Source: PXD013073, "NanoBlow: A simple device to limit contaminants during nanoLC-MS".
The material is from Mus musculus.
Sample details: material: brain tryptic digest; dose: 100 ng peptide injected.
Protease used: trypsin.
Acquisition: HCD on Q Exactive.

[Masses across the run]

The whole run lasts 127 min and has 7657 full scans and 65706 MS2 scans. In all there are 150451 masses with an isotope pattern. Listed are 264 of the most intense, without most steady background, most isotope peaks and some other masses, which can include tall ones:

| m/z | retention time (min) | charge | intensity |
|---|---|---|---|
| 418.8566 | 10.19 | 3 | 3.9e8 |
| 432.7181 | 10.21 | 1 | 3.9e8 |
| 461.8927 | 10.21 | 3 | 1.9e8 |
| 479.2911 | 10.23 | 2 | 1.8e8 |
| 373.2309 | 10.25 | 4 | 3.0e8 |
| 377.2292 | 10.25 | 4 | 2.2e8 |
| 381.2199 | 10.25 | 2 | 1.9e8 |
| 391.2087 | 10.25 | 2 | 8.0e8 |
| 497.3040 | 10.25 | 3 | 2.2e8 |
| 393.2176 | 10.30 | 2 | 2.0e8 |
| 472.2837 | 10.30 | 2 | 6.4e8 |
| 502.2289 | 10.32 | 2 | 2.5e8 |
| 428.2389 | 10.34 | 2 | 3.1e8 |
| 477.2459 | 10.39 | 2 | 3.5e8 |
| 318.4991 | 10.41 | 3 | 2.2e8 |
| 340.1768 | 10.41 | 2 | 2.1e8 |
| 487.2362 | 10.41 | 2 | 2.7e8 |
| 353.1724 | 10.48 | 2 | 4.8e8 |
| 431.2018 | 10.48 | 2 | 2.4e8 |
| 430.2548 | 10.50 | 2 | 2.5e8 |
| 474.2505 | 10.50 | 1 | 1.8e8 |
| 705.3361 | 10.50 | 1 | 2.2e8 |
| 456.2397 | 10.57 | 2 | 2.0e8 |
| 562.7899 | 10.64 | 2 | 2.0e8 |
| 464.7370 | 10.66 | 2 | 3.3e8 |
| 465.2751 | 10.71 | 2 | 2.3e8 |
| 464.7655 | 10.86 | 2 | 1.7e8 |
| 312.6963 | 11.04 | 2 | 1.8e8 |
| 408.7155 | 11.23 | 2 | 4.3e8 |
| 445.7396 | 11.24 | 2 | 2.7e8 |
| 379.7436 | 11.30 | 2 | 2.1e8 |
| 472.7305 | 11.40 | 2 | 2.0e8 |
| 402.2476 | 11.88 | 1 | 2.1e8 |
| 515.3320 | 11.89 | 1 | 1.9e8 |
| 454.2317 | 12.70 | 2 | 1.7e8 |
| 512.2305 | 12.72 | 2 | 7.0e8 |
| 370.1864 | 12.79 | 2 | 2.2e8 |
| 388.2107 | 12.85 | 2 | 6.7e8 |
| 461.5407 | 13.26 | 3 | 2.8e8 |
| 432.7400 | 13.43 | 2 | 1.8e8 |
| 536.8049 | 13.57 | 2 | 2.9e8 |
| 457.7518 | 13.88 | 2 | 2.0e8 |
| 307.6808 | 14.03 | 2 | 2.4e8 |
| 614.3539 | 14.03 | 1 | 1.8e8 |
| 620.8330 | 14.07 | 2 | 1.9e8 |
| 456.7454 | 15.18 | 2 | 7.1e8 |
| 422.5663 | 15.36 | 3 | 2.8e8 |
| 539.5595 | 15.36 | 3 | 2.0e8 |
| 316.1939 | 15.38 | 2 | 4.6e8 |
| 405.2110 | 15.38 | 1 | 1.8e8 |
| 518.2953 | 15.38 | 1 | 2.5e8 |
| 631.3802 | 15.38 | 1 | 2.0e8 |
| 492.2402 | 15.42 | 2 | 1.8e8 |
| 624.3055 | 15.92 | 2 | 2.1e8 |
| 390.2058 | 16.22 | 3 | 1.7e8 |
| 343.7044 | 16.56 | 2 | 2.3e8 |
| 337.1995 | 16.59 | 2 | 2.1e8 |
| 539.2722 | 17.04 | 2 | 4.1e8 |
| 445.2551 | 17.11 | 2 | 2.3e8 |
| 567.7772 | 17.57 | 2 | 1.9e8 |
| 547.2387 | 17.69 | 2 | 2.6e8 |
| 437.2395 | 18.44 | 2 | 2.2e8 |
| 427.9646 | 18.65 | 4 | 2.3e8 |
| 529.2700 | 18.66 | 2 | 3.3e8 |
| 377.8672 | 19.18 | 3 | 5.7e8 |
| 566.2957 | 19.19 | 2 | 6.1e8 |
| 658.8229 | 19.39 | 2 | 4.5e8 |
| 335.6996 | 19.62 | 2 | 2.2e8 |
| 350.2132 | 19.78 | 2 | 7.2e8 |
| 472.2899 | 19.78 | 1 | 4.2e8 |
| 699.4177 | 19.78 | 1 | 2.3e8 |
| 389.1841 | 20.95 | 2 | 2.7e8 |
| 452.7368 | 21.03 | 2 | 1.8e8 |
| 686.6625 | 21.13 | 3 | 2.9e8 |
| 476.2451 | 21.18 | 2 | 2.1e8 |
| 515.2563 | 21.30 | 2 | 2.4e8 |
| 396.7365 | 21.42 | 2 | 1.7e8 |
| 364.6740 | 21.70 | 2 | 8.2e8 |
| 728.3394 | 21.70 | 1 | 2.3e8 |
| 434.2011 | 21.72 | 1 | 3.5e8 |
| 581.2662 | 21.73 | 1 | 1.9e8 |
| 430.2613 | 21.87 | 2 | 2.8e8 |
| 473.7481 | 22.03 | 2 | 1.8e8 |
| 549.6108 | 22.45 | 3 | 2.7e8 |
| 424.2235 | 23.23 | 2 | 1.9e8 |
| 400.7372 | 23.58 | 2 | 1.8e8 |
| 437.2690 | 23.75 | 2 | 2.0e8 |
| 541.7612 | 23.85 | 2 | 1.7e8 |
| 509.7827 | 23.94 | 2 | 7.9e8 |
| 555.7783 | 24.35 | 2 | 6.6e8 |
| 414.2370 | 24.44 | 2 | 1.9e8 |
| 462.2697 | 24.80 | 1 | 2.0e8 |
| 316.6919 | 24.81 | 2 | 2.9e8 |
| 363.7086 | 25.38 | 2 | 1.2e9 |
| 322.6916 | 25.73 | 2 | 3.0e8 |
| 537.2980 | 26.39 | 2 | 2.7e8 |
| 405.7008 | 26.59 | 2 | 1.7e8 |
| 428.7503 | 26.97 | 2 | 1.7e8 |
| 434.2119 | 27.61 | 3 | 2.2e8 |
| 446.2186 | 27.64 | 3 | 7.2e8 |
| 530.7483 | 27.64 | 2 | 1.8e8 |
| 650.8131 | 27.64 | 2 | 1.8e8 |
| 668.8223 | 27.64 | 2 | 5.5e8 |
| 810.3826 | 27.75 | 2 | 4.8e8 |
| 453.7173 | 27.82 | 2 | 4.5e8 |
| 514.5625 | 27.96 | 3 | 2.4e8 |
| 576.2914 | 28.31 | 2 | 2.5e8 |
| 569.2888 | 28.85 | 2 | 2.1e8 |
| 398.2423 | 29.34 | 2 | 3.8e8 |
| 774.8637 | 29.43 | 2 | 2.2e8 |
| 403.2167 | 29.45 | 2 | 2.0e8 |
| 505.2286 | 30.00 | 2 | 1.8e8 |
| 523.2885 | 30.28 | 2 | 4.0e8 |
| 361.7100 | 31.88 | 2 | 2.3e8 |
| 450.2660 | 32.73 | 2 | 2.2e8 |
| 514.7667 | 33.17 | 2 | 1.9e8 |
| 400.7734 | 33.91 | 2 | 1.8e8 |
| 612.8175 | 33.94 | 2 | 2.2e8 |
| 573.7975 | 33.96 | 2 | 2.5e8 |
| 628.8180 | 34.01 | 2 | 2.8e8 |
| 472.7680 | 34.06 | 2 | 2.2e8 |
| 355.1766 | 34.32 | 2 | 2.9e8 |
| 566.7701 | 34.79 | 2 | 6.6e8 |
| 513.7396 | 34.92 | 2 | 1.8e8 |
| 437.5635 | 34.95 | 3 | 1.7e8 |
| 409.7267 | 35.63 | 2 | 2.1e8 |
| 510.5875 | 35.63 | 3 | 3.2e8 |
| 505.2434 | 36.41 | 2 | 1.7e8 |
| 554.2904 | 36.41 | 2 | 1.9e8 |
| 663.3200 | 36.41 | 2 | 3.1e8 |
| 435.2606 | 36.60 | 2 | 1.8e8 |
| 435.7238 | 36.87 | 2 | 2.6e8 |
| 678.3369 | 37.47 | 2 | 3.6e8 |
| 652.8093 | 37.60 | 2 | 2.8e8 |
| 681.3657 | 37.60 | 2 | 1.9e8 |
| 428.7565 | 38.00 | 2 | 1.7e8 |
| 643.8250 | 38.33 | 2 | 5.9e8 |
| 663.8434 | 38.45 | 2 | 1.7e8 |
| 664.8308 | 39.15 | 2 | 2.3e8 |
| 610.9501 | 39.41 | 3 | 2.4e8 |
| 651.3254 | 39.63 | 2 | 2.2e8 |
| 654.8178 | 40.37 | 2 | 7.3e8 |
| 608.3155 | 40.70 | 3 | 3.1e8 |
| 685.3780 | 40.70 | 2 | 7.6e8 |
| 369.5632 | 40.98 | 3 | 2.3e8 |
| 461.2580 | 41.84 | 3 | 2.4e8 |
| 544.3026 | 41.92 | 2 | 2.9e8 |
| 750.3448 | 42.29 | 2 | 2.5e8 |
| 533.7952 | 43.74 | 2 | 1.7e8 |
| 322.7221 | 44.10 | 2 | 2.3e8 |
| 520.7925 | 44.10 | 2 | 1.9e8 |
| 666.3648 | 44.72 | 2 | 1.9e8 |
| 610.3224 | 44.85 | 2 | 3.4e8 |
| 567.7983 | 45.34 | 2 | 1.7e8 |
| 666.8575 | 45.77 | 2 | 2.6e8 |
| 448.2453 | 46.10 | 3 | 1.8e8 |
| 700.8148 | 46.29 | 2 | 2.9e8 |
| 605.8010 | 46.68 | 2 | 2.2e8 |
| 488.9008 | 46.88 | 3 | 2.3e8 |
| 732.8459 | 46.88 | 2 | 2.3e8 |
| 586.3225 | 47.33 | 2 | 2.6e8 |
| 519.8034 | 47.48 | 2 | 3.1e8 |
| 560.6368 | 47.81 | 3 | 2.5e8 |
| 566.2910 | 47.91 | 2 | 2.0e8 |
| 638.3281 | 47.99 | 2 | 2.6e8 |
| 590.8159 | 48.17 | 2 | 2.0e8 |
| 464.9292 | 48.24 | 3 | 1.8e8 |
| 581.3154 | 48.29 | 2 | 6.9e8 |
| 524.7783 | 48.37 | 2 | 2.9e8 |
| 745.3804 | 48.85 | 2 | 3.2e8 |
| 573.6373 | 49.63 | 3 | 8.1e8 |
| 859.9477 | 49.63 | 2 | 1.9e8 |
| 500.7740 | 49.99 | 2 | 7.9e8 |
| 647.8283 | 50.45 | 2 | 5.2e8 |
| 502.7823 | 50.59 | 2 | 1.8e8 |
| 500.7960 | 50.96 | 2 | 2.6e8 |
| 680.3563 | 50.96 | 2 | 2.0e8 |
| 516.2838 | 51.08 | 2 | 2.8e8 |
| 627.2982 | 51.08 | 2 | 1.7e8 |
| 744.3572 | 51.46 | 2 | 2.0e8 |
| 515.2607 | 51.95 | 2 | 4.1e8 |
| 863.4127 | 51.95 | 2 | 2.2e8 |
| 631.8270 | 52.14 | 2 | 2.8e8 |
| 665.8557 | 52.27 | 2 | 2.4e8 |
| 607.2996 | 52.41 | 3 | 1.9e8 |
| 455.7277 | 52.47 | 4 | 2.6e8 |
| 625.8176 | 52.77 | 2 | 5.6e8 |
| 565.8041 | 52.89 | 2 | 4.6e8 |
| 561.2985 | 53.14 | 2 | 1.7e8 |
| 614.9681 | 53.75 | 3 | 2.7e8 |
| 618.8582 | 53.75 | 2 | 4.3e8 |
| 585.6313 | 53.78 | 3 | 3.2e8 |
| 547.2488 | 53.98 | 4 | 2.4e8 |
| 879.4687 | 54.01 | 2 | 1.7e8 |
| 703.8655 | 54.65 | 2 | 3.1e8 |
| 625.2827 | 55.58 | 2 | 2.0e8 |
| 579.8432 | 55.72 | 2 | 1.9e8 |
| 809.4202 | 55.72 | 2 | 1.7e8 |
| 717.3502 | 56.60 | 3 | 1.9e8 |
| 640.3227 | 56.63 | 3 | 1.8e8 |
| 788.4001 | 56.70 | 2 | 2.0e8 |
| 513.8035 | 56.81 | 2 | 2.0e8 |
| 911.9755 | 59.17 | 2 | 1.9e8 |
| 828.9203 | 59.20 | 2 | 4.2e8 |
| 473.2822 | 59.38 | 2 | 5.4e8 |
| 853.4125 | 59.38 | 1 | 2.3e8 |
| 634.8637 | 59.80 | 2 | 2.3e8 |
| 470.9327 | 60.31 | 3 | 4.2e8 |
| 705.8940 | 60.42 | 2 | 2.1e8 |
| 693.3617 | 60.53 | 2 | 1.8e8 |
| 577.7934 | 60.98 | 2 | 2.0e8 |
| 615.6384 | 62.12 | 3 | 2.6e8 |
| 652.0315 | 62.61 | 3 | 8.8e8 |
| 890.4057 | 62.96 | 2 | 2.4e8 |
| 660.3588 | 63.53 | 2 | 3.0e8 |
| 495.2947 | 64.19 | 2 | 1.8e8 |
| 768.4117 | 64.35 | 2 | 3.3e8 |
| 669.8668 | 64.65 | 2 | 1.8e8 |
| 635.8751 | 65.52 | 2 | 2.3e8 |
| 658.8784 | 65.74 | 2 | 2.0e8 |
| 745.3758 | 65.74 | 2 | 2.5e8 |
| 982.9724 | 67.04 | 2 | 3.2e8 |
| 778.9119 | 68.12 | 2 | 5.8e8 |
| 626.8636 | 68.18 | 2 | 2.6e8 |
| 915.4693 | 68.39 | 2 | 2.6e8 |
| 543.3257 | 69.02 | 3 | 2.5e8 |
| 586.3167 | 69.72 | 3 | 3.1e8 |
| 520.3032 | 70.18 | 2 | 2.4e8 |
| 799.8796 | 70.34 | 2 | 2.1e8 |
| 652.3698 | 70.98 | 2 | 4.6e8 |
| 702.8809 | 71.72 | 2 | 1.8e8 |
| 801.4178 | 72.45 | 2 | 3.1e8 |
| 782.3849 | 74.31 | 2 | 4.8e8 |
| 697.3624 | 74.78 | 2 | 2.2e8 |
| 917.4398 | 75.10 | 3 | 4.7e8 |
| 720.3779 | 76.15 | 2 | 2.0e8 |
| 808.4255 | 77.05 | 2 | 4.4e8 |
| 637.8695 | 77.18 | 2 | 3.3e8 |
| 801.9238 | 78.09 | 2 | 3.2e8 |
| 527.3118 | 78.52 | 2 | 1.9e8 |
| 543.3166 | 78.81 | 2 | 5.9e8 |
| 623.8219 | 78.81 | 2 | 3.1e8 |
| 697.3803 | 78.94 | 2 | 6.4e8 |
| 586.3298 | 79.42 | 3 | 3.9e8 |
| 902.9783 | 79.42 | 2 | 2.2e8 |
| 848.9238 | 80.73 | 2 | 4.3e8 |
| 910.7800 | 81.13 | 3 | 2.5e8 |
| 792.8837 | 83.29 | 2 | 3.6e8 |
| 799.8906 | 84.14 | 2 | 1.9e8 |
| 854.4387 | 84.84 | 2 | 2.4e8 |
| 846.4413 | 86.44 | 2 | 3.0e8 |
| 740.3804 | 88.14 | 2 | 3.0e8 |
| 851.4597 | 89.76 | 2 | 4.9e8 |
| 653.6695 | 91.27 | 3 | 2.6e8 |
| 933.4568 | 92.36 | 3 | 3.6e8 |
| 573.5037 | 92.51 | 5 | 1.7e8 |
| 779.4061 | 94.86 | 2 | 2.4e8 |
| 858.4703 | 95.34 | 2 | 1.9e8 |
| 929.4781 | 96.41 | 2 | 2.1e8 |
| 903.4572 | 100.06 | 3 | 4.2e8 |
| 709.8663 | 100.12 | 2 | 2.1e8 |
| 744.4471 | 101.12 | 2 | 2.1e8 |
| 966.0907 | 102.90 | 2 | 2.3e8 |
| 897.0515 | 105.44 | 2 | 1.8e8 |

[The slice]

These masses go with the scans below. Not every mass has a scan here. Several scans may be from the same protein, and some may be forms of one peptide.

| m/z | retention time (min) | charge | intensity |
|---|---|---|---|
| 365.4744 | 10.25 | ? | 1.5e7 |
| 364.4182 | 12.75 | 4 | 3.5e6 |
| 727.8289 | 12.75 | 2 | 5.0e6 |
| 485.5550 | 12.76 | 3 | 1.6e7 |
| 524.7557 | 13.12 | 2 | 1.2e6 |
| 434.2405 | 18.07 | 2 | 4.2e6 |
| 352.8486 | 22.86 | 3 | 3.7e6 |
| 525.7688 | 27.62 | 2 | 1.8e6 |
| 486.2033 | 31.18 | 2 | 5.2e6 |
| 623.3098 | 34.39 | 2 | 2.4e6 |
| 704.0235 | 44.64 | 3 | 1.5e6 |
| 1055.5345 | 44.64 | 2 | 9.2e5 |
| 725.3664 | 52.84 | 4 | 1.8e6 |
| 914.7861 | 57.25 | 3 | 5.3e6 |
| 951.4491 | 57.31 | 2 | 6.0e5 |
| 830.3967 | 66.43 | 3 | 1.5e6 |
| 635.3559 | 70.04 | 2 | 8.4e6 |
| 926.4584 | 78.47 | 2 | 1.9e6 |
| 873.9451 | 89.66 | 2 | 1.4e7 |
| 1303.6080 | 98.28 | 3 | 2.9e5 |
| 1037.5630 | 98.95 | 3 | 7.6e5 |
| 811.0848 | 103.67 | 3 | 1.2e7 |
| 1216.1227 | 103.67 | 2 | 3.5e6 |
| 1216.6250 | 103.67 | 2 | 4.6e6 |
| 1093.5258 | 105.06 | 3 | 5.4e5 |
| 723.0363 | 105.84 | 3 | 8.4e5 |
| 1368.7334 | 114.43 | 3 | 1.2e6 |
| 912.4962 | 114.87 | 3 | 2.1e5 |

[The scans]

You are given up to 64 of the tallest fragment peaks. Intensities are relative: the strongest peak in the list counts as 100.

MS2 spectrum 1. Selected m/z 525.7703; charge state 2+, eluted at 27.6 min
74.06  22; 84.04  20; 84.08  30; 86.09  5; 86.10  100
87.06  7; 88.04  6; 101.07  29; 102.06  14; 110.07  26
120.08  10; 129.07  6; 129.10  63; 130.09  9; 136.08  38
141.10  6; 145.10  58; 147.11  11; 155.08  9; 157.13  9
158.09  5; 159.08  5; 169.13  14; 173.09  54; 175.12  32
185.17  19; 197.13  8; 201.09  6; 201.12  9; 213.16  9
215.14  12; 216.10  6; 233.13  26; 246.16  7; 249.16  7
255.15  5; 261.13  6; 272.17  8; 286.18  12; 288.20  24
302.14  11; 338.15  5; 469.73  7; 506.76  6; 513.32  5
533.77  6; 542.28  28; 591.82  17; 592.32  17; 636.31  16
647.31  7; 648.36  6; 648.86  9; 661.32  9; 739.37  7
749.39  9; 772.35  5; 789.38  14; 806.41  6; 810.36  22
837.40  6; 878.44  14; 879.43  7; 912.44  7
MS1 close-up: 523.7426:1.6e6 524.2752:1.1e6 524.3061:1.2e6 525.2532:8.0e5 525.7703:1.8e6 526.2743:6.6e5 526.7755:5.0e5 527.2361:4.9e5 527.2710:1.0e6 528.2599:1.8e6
Ions assigned: 175.12 [y1], 272.17 [y2], 636.31 [y5], 749.39 [y6], 878.44 [y7], 173.09 [b2], 302.14 [b3], 158.09 [y1-NH3], 255.15 [y2-NH3], 155.08 [b2-H2O], 74.06 [a1], 145.10 [a2], 84.04 [imm E-H2O], 86.10 [imm L/I], 87.06 [imm N], 102.06 [imm E], 136.08 [imm Y]
Rank 1: TAELNSYPR, probability 99%
Protein: Kinase suppressor of Ras 1 (Ksr1, Q61097)

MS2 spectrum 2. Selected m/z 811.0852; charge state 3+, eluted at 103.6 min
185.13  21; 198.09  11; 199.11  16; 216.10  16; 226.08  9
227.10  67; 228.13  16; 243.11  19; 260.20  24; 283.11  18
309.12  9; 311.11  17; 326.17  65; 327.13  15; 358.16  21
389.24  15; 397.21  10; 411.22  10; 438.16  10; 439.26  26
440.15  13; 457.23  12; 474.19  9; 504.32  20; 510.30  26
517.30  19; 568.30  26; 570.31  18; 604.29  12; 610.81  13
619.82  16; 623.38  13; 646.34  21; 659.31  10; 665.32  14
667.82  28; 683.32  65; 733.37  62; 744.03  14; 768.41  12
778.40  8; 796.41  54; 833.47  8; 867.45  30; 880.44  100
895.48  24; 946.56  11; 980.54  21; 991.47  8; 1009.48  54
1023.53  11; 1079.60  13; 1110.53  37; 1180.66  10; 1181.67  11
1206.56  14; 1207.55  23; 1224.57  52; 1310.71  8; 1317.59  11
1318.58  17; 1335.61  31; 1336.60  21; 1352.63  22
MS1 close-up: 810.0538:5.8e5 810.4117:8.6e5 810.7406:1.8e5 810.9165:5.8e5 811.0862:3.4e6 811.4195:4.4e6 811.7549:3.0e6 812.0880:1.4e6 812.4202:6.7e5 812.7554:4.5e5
Ions assigned: 260.20 [y2], 389.24 [y3], 517.30 [y4], 646.34 [y5], 733.37 [y6], 880.44 [y7], 1009.48 [y8], 1110.53 [y9], 1224.57 [y10], 1352.63 [y11], 185.13 [b2], 411.22 [b4], 510.30 [b5], 623.38 [b6], 867.45 [b8], 980.54 [b9], 1079.60 [b10], 991.47 [y8-H2O], 1206.56 [y10-H2O], 1207.55 [y10-NH3], 1335.61 [y11-NH3], 667.82 [y11-H2O++], 198.09 [int NT-H2O], 199.11 [int PE-CO], 216.10 [int NT], 227.10 [int PE], 228.13 [int VQ], 243.11 [int QN], 326.17 [int PEV], 358.16 [int LED], 397.21 [int APEV], 439.26 [int PEVL], 457.23 [int VLED], 474.19 [int SEQE], 568.30 [int PEVLE], 683.32 [int PEVLED]
Rank 1: LAPEVLEDLVQNTEFSEQELK, probability 99%
Protein: Hippocalcin-like protein 4 (Hpcal4, Q8BGZ1)

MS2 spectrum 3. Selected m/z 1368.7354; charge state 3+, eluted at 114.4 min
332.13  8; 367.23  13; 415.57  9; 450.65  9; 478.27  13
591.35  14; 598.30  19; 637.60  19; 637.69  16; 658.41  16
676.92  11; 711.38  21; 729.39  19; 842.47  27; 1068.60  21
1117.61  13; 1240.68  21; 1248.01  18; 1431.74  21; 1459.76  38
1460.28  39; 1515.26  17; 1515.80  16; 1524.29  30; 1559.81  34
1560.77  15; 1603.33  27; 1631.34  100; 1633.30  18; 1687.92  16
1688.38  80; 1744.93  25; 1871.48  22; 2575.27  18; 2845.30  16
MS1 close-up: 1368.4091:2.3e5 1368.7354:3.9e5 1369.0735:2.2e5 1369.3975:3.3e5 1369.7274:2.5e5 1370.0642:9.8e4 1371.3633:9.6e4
Ions assigned: 658.41 [y6], 1117.61 [y21++], 1459.76 [y28++], 1524.29 [y29++], 1559.81 [y30++], 1603.33 [y31++], 1688.38 [y33++], 1744.93 [y34++], 1871.48 [y37++], 729.39 [b7], 842.47 [b8], 598.30 [b6-H2O], 711.38 [b7-H2O], 367.23 [int GPVL]
Rank 1: SFQGPVLIGSAQ(deam)GGVNIEDVAAENPEAIVKEPIDIVEGIK, probability 50% or SFQGPVLIGSAQGGVN(deam)IEDVAAENPEAIVKEPIDIVEGIK, probability 35%
Same sequence; the site is what is uncertain.
Protein: Succinate--CoA ligase [ADP-forming] subunit beta, mitochondrial (Sucla2, Q9Z2I9), if the peptide is right

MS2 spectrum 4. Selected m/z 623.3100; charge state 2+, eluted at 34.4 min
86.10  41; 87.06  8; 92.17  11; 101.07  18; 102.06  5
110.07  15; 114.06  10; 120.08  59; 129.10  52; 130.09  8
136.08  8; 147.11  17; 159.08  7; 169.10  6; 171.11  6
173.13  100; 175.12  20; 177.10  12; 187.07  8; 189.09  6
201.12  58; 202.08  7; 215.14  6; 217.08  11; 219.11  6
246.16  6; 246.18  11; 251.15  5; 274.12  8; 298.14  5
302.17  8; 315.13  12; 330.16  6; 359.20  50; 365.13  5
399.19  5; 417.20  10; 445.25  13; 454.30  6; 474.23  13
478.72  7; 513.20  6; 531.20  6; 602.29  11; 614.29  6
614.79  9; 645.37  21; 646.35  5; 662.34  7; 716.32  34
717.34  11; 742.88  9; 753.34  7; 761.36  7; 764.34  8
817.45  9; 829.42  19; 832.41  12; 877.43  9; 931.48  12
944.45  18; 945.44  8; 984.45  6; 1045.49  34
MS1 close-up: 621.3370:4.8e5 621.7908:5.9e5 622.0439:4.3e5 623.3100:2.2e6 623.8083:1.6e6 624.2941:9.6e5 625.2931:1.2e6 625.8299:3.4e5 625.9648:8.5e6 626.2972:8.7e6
Ions assigned: 175.12 [y1], 359.20 [y3], 474.23 [y4], 602.29 [y5], 829.42 [y7], 944.45 [y8], 1045.49 [y9], 201.12 [b2], 302.17 [b3], 417.20 [b4], 984.45 [b9], 399.19 [b4-H2O], 173.13 [a2], 614.79 [precursor-NH3++], 189.09 [int TD-CO], 215.14 [int LT], 217.08 [int TD], 330.16 [int LTD], 86.10 [imm L/I], 87.06 [imm N], 101.07 [imm Q]
Rank 1: SLTDLNQDPSR, probability 99%
Protein: Phospholipid phosphatase-related protein type 4 (Plppr4, Q7TME0)

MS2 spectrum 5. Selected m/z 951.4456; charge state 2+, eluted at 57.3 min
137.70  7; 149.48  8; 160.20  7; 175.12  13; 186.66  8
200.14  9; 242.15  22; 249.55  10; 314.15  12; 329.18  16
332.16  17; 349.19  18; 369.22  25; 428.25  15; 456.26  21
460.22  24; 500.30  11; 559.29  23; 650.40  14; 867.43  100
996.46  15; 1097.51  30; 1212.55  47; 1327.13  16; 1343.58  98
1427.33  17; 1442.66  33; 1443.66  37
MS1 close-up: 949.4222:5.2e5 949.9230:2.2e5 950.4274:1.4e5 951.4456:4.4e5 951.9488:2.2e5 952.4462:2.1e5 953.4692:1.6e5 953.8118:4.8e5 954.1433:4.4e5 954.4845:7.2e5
Ions assigned: 175.12 [y1], 369.22 [y3], 456.26 [y4], 867.43 [y8], 996.46 [y9], 1097.51 [y10], 1212.55 [y11], 1343.58 [y12], 1442.66 [y13], 332.16 [b3], 460.22 [b4], 559.29 [b5], 314.15 [b3-H2O], 242.15 [int LQ], 329.18 [int SLQ], 428.25 [int SLQV], 1443.66 [y13 M+1]
Rank 1: MSLQVMDTEPEGQSPPR, probability 99%
Protein: Phospholipid phosphatase-related protein type 4 (Plppr4, Q7TME0)

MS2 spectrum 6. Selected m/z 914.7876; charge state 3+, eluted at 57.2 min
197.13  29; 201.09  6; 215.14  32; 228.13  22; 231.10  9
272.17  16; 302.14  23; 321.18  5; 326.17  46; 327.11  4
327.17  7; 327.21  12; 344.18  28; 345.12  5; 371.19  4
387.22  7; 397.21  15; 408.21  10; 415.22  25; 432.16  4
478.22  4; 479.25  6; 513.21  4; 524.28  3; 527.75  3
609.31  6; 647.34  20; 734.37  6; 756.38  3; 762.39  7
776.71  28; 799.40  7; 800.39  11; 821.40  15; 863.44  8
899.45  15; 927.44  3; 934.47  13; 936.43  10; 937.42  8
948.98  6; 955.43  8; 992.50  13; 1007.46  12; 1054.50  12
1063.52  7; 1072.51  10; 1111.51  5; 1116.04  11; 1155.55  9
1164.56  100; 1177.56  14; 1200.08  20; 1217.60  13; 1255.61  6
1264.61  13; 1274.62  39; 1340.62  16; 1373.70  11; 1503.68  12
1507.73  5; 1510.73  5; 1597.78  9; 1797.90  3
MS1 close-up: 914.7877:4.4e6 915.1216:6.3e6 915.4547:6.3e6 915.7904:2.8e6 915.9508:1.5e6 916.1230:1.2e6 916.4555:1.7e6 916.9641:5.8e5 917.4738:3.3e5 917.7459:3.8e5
Ions assigned: 321.18 [y3], 408.21 [y4], 479.25 [y5], 647.34 [y7], 734.37 [y8], 821.40 [y9], 936.43 [y10], 1007.46 [y11], 1217.60 [y13], 609.31 [y13++], 1274.62 [y14], 1373.70 [y15], 1597.78 [y17], 799.40 [y17++], 1797.90 [y19], 899.45 [y19++], 948.98 [y20++], 992.50 [y21++], 1072.51 [y22++], 1116.04 [y23++], 1164.56 [y24++], 1200.08 [y25++], 800.39 [y25+++], 1264.61 [y26++], 215.14 [b2], 344.18 [b3], 415.22 [b4], 1063.52 [y22-H2O++], 1155.55 [y24-H2O++], 197.13 [b2-H2O], 326.17 [b3-H2O], 397.21 [b4-H2O], 1507.73 [b15-H2O], 387.22 [a4], 201.09 [int EA], 231.10 [int TE], 302.14 [int TEA], 327.11 [int PSC(cam)-H2O], 327.17 [int SPAA], 345.12 [int PSC(cam)], 432.16 [int PSC(cam)S]
Rank 1: LTEAPSC(cam)SVSISHVGPIADSSPAASSSK, probability 99%
Protein: PHD finger protein 24 (Phf24, Q80TL4)
Apparently also in the isolation window: INVYYNEATGGNYVPR, charge 2, m/z 915.45; its peaks: 228.13 [b2], 272.17 [y2], 762.39 [y7], 863.44 [y8], 934.47 [y9], 1177.56 [y11], 1340.62 [y12], 1503.68 [y13]

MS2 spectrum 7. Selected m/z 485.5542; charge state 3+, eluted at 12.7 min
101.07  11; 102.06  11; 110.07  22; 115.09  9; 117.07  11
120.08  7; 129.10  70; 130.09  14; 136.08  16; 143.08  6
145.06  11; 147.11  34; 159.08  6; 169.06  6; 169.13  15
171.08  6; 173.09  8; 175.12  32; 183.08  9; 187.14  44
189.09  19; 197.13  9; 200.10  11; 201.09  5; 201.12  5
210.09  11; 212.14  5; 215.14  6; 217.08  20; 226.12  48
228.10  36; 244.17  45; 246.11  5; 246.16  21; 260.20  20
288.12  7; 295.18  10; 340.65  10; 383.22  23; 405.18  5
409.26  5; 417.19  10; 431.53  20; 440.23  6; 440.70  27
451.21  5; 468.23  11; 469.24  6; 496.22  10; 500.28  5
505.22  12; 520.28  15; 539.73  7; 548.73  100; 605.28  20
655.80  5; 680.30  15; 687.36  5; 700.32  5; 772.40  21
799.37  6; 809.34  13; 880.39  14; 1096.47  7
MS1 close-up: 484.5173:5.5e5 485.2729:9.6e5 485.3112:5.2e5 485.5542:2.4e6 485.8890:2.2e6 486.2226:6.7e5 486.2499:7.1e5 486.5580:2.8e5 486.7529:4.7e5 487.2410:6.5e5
Ions assigned: 175.12 [y1], 246.16 [y2], 383.22 [y3], 520.28 [y4], 680.30 [y5], 340.65 [y5++], 809.34 [y6], 405.18 [y6++], 880.39 [y7], 440.70 [y7++], 505.22 [y8++], 1096.47 [y9], 548.73 [y9++], 605.28 [y10++], 655.80 [y11++], 145.06 [b2], 246.11 [b3], 496.22 [y8-H2O++], 539.73 [y9-H2O++], 228.10 [b3-H2O], 117.07 [a2], 171.08 [int ST-H2O], 173.09 [int EA-CO], 183.08 [int EA-H2O], 187.14 [int TI-CO], 189.09 [int ST], 197.13 [int TI-H2O], 201.09 [int EA], 201.12 [int IS], 215.14 [int TI], 217.08 [int SE], 288.12 [int SEA], 102.06 [imm E], 110.07 [imm H]
Rank 1: GSTISEAEC(cam)HHAR, probability 99%
Protein: PHD finger protein 24 (Phf24, Q80TL4)

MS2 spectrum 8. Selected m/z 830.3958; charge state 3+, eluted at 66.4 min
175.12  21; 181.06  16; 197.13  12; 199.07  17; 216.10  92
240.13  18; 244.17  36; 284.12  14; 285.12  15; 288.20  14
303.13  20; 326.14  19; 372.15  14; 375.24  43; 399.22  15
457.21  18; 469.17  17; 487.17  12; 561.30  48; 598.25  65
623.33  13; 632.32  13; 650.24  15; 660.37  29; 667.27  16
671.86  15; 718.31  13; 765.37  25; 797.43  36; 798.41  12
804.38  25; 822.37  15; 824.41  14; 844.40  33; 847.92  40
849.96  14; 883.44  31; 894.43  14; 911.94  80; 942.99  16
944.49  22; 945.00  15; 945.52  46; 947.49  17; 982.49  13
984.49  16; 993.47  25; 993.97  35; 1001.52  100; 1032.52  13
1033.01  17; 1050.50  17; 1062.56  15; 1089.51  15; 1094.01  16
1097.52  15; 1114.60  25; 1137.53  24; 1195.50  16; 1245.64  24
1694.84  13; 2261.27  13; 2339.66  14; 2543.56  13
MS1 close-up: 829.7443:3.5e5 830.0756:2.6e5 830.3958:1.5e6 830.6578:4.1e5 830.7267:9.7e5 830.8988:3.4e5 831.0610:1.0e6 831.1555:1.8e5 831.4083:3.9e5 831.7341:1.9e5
Ions assigned: 175.12 [y1], 288.20 [y2], 375.24 [y3], 561.30 [y5], 660.37 [y6], 797.43 [y7], 399.22 [y7++], 944.49 [y8], 1001.52 [y9], 1114.60 [y10], 1245.64 [y11], 623.33 [y11++], 1694.84 [y16], 847.92 [y16++], 883.44 [y17++], 911.94 [y18++], 993.47 [y19++], 1050.50 [y20++], 1094.01 [y21++], 1137.53 [y22++], 216.10 [b2], 303.13 [b3], 667.27 [b6], 984.49 [y9-NH3], 199.07 [b2-NH3], 285.12 [b3-H2O], 372.15 [b4-H2O], 487.17 [b5-NH3], 650.24 [b6-NH3], 993.97 [y19++ M+1]
Rank 1: SQSSNYGASSSSTMIGFHVADSLR, probability 90%
Protein: Dual specificity calcium/calmodulin-dependent 3',5'-cyclic nucleotide phosphodiesterase 1A (Pde1a, Q61481)

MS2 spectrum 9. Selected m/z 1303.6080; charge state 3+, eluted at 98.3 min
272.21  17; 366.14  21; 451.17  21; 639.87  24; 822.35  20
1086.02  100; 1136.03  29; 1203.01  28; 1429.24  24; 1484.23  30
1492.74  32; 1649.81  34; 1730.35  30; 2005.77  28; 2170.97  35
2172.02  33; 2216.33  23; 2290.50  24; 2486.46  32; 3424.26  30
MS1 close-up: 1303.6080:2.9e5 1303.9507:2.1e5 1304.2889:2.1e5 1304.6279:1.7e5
Ions assigned: 1086.02 [y19++], 1492.74 [y27++], 1649.81 [y31++], 451.17 [b4], 1484.23 [y27-NH3++]
Rank 1: TM(ox)MAC(cam)GGSIQTSVN(deam)ALVPDVLGHC(cam)QVFEETQIGGER, probability 30% or TM(ox)MAC(cam)GGSIQ(deam)TSVNALVPDVLGHC(cam)QVFEETQIGGER, probability 15%
Same sequence; the site is what is uncertain.
Protein: T-complex protein 1 subunit eta (Cct7, P80313), if the peptide is right

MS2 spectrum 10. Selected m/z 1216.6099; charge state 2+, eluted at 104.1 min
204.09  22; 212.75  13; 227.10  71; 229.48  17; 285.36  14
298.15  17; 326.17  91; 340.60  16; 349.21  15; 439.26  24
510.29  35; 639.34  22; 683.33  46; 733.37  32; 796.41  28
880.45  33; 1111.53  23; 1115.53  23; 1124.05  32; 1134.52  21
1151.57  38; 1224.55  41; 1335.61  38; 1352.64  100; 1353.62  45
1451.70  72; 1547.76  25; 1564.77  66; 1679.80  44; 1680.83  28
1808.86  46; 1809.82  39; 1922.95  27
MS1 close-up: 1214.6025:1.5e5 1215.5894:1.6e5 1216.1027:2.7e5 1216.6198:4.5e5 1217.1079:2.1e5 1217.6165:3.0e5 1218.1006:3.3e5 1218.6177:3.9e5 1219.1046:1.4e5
Ions assigned: 733.37 [y6], 880.45 [y7], 1224.55 [y10], 1352.64 [y11], 1451.70 [y12], 1564.77 [y13], 1679.80 [y14], 1808.86 [y15], 1124.05 [y19++], 510.29 [b5], 1335.61 [y11-NH3], 1547.76 [y13-NH3], 1115.53 [y19-NH3++], 1680.83 [b15-H2O], 227.10 [int PE], 326.17 [int PEV], 439.26 [int PEVL]
Rank 1: LAPEVLEDLVQNTEFSEQELK isolated at M+1, probability 90%
Protein: Hippocalcin-like protein 4 (Hpcal4, Q8BGZ1)

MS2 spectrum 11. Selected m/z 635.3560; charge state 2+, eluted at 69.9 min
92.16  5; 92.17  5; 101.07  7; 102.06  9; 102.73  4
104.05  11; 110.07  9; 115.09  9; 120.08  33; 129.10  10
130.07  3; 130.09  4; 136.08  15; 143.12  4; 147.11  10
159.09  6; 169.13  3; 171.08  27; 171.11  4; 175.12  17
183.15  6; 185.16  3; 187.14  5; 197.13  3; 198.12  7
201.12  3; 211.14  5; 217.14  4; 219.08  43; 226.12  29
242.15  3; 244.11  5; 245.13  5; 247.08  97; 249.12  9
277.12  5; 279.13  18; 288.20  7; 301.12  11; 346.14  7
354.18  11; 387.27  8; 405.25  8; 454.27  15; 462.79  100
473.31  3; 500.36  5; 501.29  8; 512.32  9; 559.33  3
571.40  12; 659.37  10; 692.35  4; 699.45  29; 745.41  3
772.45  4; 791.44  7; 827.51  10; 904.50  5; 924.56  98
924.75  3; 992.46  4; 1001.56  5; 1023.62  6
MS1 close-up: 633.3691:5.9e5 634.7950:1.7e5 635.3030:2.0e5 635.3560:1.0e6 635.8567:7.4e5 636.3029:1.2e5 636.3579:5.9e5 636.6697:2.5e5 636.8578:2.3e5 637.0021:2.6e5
Ions assigned: 147.11 [y1], 827.51 [y8], 924.56 [y9], 462.79 [y9++], 1023.62 [y10], 512.32 [y10++], 247.08 [b2], 346.14 [b3], 129.10 [y1-H2O], 130.09 [y1-NH3], 405.25 [y8-H2O++], 454.27 [y9-NH3++], 219.08 [a2], 169.13 [int VP-CO], 197.13 [int VP], 104.05 [imm M]
Rank 1: MDVPPAILATNK, probability 80%
Protein: Bifunctional 3'-5' exonuclease/ATP-dependent helicase WRN (Wrn, O09053), if the peptide is right

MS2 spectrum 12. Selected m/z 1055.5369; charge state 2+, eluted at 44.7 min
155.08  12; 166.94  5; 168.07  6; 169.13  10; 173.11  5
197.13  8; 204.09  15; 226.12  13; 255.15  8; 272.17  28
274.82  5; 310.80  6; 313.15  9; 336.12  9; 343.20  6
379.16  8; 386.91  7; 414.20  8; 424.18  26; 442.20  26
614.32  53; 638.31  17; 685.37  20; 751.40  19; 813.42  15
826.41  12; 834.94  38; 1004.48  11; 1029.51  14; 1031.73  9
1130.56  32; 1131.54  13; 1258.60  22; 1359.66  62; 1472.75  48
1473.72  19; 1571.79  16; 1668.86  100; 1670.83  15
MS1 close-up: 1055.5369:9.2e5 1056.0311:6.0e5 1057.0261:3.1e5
Ions assigned: 272.17 [y2], 343.20 [y3], 614.32 [y6], 685.37 [y7], 813.42 [y8], 1029.51 [y10], 1130.56 [y11], 1258.60 [y12], 1359.66 [y13], 1472.75 [y14], 1571.79 [y15], 1668.86 [y16], 834.94 [y16++], 155.08 [b2], 226.12 [b3], 313.15 [b4], 442.20 [b5], 638.31 [b7], 751.40 [b8], 255.15 [y2-NH3], 826.41 [y16-NH3++], 424.18 [b5-H2O], 414.20 [a5], 169.13 [int PV-CO], 197.13 [int PV]
Rank 1: GPASEPVLTQTSEQAPSSAPR, probability 99%
Protein: Receptor-type tyrosine-protein phosphatase delta (Ptprd, Q64487)

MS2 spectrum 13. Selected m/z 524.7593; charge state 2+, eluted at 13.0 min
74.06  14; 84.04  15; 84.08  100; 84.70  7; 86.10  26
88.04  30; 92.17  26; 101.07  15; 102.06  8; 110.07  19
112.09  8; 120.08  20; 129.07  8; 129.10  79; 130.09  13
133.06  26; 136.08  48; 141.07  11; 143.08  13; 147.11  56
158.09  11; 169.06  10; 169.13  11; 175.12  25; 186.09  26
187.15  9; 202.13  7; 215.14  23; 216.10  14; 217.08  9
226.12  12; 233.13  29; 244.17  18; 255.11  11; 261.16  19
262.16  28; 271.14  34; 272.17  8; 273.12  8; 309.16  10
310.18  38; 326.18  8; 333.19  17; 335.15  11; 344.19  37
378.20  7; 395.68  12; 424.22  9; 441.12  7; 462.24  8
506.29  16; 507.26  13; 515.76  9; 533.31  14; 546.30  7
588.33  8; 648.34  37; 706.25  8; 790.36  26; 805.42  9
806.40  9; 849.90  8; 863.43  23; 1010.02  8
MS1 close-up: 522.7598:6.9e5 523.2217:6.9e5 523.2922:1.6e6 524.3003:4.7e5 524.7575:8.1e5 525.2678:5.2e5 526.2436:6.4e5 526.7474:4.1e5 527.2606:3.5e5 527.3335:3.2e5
Ions assigned: 175.12 [y1], 262.16 [y2], 333.19 [y3], 533.31 [y5], 648.34 [y6], 863.43 [y8], 186.09 [b2], 273.12 [b3], 169.06 [b2-NH3], 255.11 [b3-H2O], 158.09 [a2], 515.76 [precursor-H2O++], 84.04 [imm Q-NH3], 86.10 [imm L/I], 88.04 [imm D], 101.07 [imm Q], 112.09 [imm R-NH3]
Rank 1: ANSQDSLASR, probability 99%
Protein: Microtubule-associated protein 1S (Map1s, Q8C052)

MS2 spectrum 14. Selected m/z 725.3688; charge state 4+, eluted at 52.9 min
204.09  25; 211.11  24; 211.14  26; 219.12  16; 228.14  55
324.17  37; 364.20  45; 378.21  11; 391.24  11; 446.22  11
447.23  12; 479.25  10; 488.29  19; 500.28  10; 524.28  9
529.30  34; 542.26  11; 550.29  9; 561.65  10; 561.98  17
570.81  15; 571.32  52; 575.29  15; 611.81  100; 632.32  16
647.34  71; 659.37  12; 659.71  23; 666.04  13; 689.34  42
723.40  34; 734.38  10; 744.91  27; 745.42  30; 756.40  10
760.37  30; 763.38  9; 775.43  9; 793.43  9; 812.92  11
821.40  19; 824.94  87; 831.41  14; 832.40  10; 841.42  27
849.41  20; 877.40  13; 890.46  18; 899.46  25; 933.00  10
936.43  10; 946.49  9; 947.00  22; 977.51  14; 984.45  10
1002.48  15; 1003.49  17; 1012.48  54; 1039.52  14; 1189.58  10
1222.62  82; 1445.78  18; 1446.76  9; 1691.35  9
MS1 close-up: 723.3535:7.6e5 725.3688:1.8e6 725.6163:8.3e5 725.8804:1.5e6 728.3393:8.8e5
Against scan 6, the neutral mass is about 156.11 Da heavier. Shared peaks include that scan's y5, y7, y8, y9, y10 and y19++. Moved by the same mass: that scan's b3 to 500.28 (b4 here), b4 to 571.32 (b5 here).
Ions assigned: 479.25 [y5], 550.29 [y6], 647.34 [y7], 324.17 [y7++], 734.38 [y8], 821.40 [y9], 936.43 [y10], 899.46 [y19++], 500.28 [b4], 571.32 [b5], 378.21 [b7++], 1002.48 [b9], 763.38 [b14++], 812.92 [b15++], 841.42 [b16++], 946.49 [b18++], 1039.52 [b20++], 890.46 [y19-H2O++], 984.45 [b9-H2O], 542.26 [b10-H2O++], 1003.49 [b9 M+1]
Rank 1: RLTEAPSC(cam)SVSISHVGPIADSSPAASSSK, probability 99%
Protein: PHD finger protein 24 (Phf24, Q80TL4)
Apparently also in the isolation window: VQPIYGGTNEIMK, charge 2, m/z 725.38; its peaks: 228.14 [b2], 391.24 [y3], 849.41 [y8], 1012.48 [y9], 1222.62 [y11]

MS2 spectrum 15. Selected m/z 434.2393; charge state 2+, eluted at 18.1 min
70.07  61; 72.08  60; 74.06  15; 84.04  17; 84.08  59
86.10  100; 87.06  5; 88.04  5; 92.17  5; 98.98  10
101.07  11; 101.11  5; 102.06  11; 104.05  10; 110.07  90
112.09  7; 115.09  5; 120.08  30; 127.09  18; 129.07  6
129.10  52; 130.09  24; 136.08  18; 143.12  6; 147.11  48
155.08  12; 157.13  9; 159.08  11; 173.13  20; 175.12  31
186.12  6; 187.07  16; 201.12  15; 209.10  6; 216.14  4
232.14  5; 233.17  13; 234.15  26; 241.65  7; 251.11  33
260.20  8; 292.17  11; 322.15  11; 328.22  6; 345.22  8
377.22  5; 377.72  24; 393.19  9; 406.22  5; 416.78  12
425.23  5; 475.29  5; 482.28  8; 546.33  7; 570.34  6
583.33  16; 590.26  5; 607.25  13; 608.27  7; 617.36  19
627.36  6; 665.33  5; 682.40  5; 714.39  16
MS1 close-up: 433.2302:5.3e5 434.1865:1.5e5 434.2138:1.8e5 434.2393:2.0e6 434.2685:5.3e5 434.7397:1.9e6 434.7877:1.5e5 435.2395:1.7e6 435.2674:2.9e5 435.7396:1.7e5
Ions assigned: 147.11 [y1], 260.20 [y2], 475.29 [y4], 546.33 [y5], 617.36 [y6], 377.72 [y7++], 251.11 [b2], 322.15 [b3], 393.19 [b4], 608.27 [b6], 129.10 [y1-H2O], 130.09 [y1-NH3], 590.26 [b6-H2O], 425.23 [precursor-H2O++], 84.04 [imm Q-NH3], 84.08 [imm K-NH3], 86.10 [imm L/I], 101.07 [imm Q], 101.11 [imm K], 110.07 [imm H]
Rank 1: (ac)-AHAASQLK, probability 99%
Protein: 480-kDa ankyrinG (Ank3, W6PPR4)

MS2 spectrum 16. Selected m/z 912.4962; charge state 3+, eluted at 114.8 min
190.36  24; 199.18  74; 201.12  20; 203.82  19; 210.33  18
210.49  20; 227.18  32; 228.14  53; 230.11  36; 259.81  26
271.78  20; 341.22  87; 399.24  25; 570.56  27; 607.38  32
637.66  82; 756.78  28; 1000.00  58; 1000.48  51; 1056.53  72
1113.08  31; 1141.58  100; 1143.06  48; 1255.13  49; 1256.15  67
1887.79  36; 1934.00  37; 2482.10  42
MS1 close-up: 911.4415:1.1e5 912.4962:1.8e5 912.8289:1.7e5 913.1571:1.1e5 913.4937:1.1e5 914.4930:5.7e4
Ions assigned: 1000.00 [y18++], 1056.53 [y19++], 1113.08 [y20++], 1141.58 [y21++], 1255.13 [y23++], 227.18 [b2], 341.22 [b3], 607.38 [b6-NH3], 199.18 [a2], 228.14 [int LN]
Rank 1: LLNLGLITESQAHTLEDEVAEALQK, probability 90%
Protein: Secretogranin-3 (Scg3, P47867)

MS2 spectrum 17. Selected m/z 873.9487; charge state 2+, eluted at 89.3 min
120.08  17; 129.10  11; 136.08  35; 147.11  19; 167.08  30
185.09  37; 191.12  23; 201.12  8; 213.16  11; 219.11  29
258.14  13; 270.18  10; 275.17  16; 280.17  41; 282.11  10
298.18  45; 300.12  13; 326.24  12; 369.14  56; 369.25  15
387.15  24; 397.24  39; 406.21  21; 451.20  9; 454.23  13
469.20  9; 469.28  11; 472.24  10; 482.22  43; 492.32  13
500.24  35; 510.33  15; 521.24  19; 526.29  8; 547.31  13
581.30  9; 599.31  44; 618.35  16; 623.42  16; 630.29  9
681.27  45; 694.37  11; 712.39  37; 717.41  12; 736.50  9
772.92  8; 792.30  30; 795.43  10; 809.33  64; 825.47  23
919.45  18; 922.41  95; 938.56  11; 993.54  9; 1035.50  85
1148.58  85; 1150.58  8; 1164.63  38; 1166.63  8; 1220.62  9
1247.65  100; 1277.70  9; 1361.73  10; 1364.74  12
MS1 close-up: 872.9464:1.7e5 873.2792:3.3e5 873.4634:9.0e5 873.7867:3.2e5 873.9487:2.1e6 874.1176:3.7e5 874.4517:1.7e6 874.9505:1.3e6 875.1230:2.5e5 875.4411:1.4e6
Ions assigned: 147.11 [y1], 275.17 [y2], 406.21 [y3], 521.24 [y4], 681.27 [y5], 809.33 [y6], 922.41 [y7], 1035.50 [y8], 1148.58 [y9], 1247.65 [y10], 772.92 [y13++], 300.12 [b3], 387.15 [b4], 500.24 [b5], 599.31 [b6], 712.39 [b7], 825.47 [b8], 938.56 [b9], 129.10 [y1-H2O], 258.14 [y2-NH3], 792.30 [y6-NH3], 282.11 [b3-H2O], 369.14 [b4-H2O], 482.22 [b5-H2O], 581.30 [b6-H2O], 694.37 [b7-H2O], 472.24 [a5], 167.08 [int PS-H2O], 185.09 [int PS], 201.12 [int SI], 213.16 [int IV], 280.17 [int PSI-H2O], 298.18 [int PSI], 326.24 [int IVL], 397.24 [int PSIV], 510.33 [int PSIVL], 623.42 [int PSIVLL]
Rank 1: SDPSIVLLLQC(cam)DMQK, probability 99%
Protein: Hippocalcin-like protein 4 (Hpcal4, Q8BGZ1)

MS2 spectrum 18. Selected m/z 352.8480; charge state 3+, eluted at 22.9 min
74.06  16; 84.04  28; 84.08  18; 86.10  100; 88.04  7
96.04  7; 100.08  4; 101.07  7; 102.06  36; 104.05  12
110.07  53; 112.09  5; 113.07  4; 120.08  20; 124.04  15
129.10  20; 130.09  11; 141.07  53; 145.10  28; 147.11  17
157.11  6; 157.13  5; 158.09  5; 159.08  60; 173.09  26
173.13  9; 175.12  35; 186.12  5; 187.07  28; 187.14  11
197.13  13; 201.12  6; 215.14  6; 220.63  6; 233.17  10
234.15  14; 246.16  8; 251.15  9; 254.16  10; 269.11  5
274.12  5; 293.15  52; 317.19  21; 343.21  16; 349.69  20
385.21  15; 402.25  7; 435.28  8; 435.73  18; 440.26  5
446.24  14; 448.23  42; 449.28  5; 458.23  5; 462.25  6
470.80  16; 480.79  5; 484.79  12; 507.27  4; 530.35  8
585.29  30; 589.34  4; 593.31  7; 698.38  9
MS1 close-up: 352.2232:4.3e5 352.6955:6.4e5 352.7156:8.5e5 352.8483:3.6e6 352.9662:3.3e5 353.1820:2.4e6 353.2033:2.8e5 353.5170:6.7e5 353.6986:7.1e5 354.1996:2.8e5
Ions assigned: 175.12 [y1], 246.16 [y2], 317.19 [y3], 448.23 [y4], 585.29 [y5], 293.15 [y5++], 698.38 [y6], 349.69 [y6++], 385.21 [y7++], 435.73 [y8++], 187.07 [b2], 157.11 [y1-H2O], 158.09 [y1-NH3], 159.08 [a2], 145.10 [int TA-CO], 173.09 [int TA], 251.15 [int LH], 269.11 [int HM], 74.06 [imm T], 84.04 [imm E-H2O], 86.10 [imm L/I], 102.06 [imm E], 104.05 [imm M], 110.07 [imm H], 112.09 [imm R-NH3]
Rank 1: GETALHMAAR, probability 99%
Protein: Ankyrin-2 (Ank2, Q8C8R3) (or a close relative)

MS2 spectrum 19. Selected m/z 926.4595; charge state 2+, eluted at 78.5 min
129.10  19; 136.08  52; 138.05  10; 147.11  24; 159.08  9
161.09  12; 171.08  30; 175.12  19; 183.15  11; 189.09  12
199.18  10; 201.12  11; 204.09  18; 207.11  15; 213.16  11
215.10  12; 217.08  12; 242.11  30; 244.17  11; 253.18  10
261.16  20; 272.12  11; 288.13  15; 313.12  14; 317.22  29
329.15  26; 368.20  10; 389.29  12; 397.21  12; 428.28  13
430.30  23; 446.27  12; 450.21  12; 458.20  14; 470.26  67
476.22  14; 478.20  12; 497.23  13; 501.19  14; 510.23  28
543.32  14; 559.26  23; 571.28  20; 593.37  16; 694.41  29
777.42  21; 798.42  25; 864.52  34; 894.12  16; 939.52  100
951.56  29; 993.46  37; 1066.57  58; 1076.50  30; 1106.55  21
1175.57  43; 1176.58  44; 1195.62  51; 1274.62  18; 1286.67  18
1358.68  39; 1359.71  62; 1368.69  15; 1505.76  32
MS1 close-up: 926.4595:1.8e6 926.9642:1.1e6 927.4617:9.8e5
Ions assigned: 147.11 [y1], 317.22 [y3], 430.30 [y4], 593.37 [y5], 694.41 [y6], 864.52 [y8], 951.56 [y9], 1066.57 [y10], 1195.62 [y11], 1358.68 [y12], 1505.76 [y13], 189.09 [b2], 129.10 [y1-H2O], 171.08 [b2-H2O], 242.11 [b3-H2O], 329.15 [b4-H2O], 476.22 [b5-H2O], 161.09 [a2], 136.08 [imm Y]
Rank 1: TSASFYEDSGITYLGIK, probability 99%
Protein: Dual specificity protein phosphatase 3 (Dusp3, Q9D7X3)

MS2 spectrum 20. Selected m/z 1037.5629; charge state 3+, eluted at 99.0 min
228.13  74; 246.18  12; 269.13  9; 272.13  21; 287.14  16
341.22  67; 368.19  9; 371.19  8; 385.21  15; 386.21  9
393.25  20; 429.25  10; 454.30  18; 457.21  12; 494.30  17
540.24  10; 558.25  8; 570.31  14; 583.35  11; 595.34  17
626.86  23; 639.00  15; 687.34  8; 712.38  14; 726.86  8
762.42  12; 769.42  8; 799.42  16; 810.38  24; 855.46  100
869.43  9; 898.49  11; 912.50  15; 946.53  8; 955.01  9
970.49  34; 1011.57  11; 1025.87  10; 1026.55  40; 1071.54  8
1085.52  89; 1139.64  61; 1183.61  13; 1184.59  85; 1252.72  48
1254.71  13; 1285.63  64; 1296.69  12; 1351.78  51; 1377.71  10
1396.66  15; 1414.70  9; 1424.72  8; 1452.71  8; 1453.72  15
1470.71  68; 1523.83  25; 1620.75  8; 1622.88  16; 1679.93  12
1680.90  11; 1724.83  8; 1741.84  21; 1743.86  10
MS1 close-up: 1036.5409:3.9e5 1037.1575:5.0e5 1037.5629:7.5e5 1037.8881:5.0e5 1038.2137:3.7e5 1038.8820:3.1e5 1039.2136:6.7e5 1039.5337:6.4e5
Ions assigned: none made
Rank 1: unassigned

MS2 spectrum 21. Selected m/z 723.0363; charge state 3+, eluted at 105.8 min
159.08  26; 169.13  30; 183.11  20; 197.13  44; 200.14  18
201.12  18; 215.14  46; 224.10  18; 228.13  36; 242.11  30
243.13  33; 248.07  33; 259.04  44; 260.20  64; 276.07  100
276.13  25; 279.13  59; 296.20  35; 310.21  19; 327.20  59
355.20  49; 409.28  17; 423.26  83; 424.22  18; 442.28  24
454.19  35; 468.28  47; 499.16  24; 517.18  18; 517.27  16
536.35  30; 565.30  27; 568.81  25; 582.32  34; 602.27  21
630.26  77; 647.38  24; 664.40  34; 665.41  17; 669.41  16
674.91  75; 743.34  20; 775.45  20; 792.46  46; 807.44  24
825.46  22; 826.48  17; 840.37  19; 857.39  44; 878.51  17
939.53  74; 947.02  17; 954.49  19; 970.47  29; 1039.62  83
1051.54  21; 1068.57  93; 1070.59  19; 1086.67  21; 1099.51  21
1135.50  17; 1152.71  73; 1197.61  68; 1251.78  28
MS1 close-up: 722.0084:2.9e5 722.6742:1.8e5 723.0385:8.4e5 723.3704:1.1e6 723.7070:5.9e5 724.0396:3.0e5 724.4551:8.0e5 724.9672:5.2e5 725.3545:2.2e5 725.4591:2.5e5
Ions assigned: 260.20 [y2], 423.26 [y3], 536.35 [y4], 664.40 [y5], 792.46 [y6], 939.53 [y7], 1068.57 [y8], 1197.61 [y9], 276.07 [b2], 517.18 [b5], 630.26 [b6], 743.34 [b7], 857.39 [b8], 970.47 [b9], 1099.51 [b10], 647.38 [y5-NH3], 775.45 [y6-NH3], 1051.54 [y8-NH3], 499.16 [b5-H2O], 840.37 [b8-NH3], 248.07 [a2], 200.14 [int LN-CO], 215.14 [int LE-CO], 224.10 [int PSG-H2O], 228.13 [int LN], 242.11 [int PSG], 243.13 [int LE], 276.13 [int FQ], 355.20 [int PSGI], 468.28 [int PSGIL], 582.32 [int PSGILN]
Rank 1: DC(cam)PSGILNLEEFQQLYIK, probability 99%
Protein: Hippocalcin-like protein 4 (Hpcal4, Q8BGZ1)

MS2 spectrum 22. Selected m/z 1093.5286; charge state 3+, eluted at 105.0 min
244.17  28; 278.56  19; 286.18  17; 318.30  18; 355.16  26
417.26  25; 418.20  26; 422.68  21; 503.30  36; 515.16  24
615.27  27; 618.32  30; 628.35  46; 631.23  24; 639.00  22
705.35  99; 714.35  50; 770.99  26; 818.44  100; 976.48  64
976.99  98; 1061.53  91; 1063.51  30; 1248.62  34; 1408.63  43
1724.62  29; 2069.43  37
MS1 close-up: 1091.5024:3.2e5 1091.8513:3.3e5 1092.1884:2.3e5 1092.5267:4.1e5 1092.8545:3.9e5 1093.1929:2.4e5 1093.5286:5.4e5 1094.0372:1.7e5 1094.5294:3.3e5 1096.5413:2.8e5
Ions assigned: none made
Rank 1: unassigned

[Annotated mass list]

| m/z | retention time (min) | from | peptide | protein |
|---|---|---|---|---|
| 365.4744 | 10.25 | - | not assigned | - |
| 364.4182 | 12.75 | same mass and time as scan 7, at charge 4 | GSTISEAEC(cam)HHAR | Phf24 |
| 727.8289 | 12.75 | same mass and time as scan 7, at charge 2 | GSTISEAEC(cam)HHAR | Phf24 |
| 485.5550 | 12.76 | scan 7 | GSTISEAEC(cam)HHAR | Phf24 |
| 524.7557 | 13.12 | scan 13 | ANSQDSLASR | Map1s |
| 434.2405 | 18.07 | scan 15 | (ac)-AHAASQLK | Ank3 |
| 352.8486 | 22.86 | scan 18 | GETALHMAAR | Ank2 (or a close relative) |
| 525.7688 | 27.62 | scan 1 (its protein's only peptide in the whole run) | TAELNSYPR | Ksr1 (rests on one peptide) |
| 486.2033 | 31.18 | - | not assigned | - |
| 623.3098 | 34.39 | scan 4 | SLTDLNQDPSR | Plppr4 |
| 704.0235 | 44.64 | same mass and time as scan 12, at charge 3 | GPASEPVLTQTSEQAPSSAPR | Ptprd |
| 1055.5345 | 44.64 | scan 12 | GPASEPVLTQTSEQAPSSAPR | Ptprd |
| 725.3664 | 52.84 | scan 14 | RLTEAPSC(cam)SVSISHVGPIADSSPAASSSK | Phf24 |
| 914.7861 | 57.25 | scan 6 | LTEAPSC(cam)SVSISHVGPIADSSPAASSSK | Phf24 |
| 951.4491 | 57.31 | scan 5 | MSLQVMDTEPEGQSPPR | Plppr4 |
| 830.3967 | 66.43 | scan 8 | SQSSNYGASSSSTMIGFHVADSLR | Pde1a |
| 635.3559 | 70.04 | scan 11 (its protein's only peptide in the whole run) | MDVPPAILATNK (uncertain) | Wrn, if the peptide is right (rests on one peptide) |
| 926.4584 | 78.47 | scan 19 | TSASFYEDSGITYLGIK | Dusp3 |
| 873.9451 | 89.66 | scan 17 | SDPSIVLLLQC(cam)DMQK | Hpcal4 |
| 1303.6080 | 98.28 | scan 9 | TM(ox)MAC(cam)GGSIQTSVN(deam)ALVPDVLGHC(cam)QVFEETQIGGER (only a guess) | Cct7, if the peptide is right |
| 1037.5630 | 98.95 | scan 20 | not assigned | - |
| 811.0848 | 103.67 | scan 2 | LAPEVLEDLVQNTEFSEQELK | Hpcal4 |
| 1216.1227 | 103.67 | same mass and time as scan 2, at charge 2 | LAPEVLEDLVQNTEFSEQELK | Hpcal4 |
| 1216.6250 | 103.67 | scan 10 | LAPEVLEDLVQNTEFSEQELK isolated at M+1 | Hpcal4 |
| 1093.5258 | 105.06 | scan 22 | not assigned | - |
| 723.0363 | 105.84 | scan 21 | DC(cam)PSGILNLEEFQQLYIK | Hpcal4 |
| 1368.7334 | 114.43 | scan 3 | SFQGPVLIGSAQ(deam)GGVNIEDVAAENPEAIVKEPIDIVEGIK (only a guess) | Sucla2, if the peptide is right |
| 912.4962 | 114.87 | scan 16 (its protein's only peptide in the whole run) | LLNLGLITESQAHTLEDEVAEALQK | Scg3 (rests on one peptide) |

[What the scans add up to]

- Scans 2, 10, 17 and 21: 3 peptides of Hippocalcin-like protein 4 (Hpcal4, Q8BGZ1). These scans cover residues 8-28, 37-54 and 177-191 of its 191 residues.
- Scans 4 and 5: 2 peptides of Phospholipid phosphatase-related protein type 4 (Plppr4, Q7TME0). These scans cover residues 347-357 and 461-477 of its 766 residues.
- Scans 6, 7 and 14: 3 peptides of PHD finger protein 24 (Phf24, Q80TL4). These scans cover residues 308-320 and 327-355 of its 400 residues.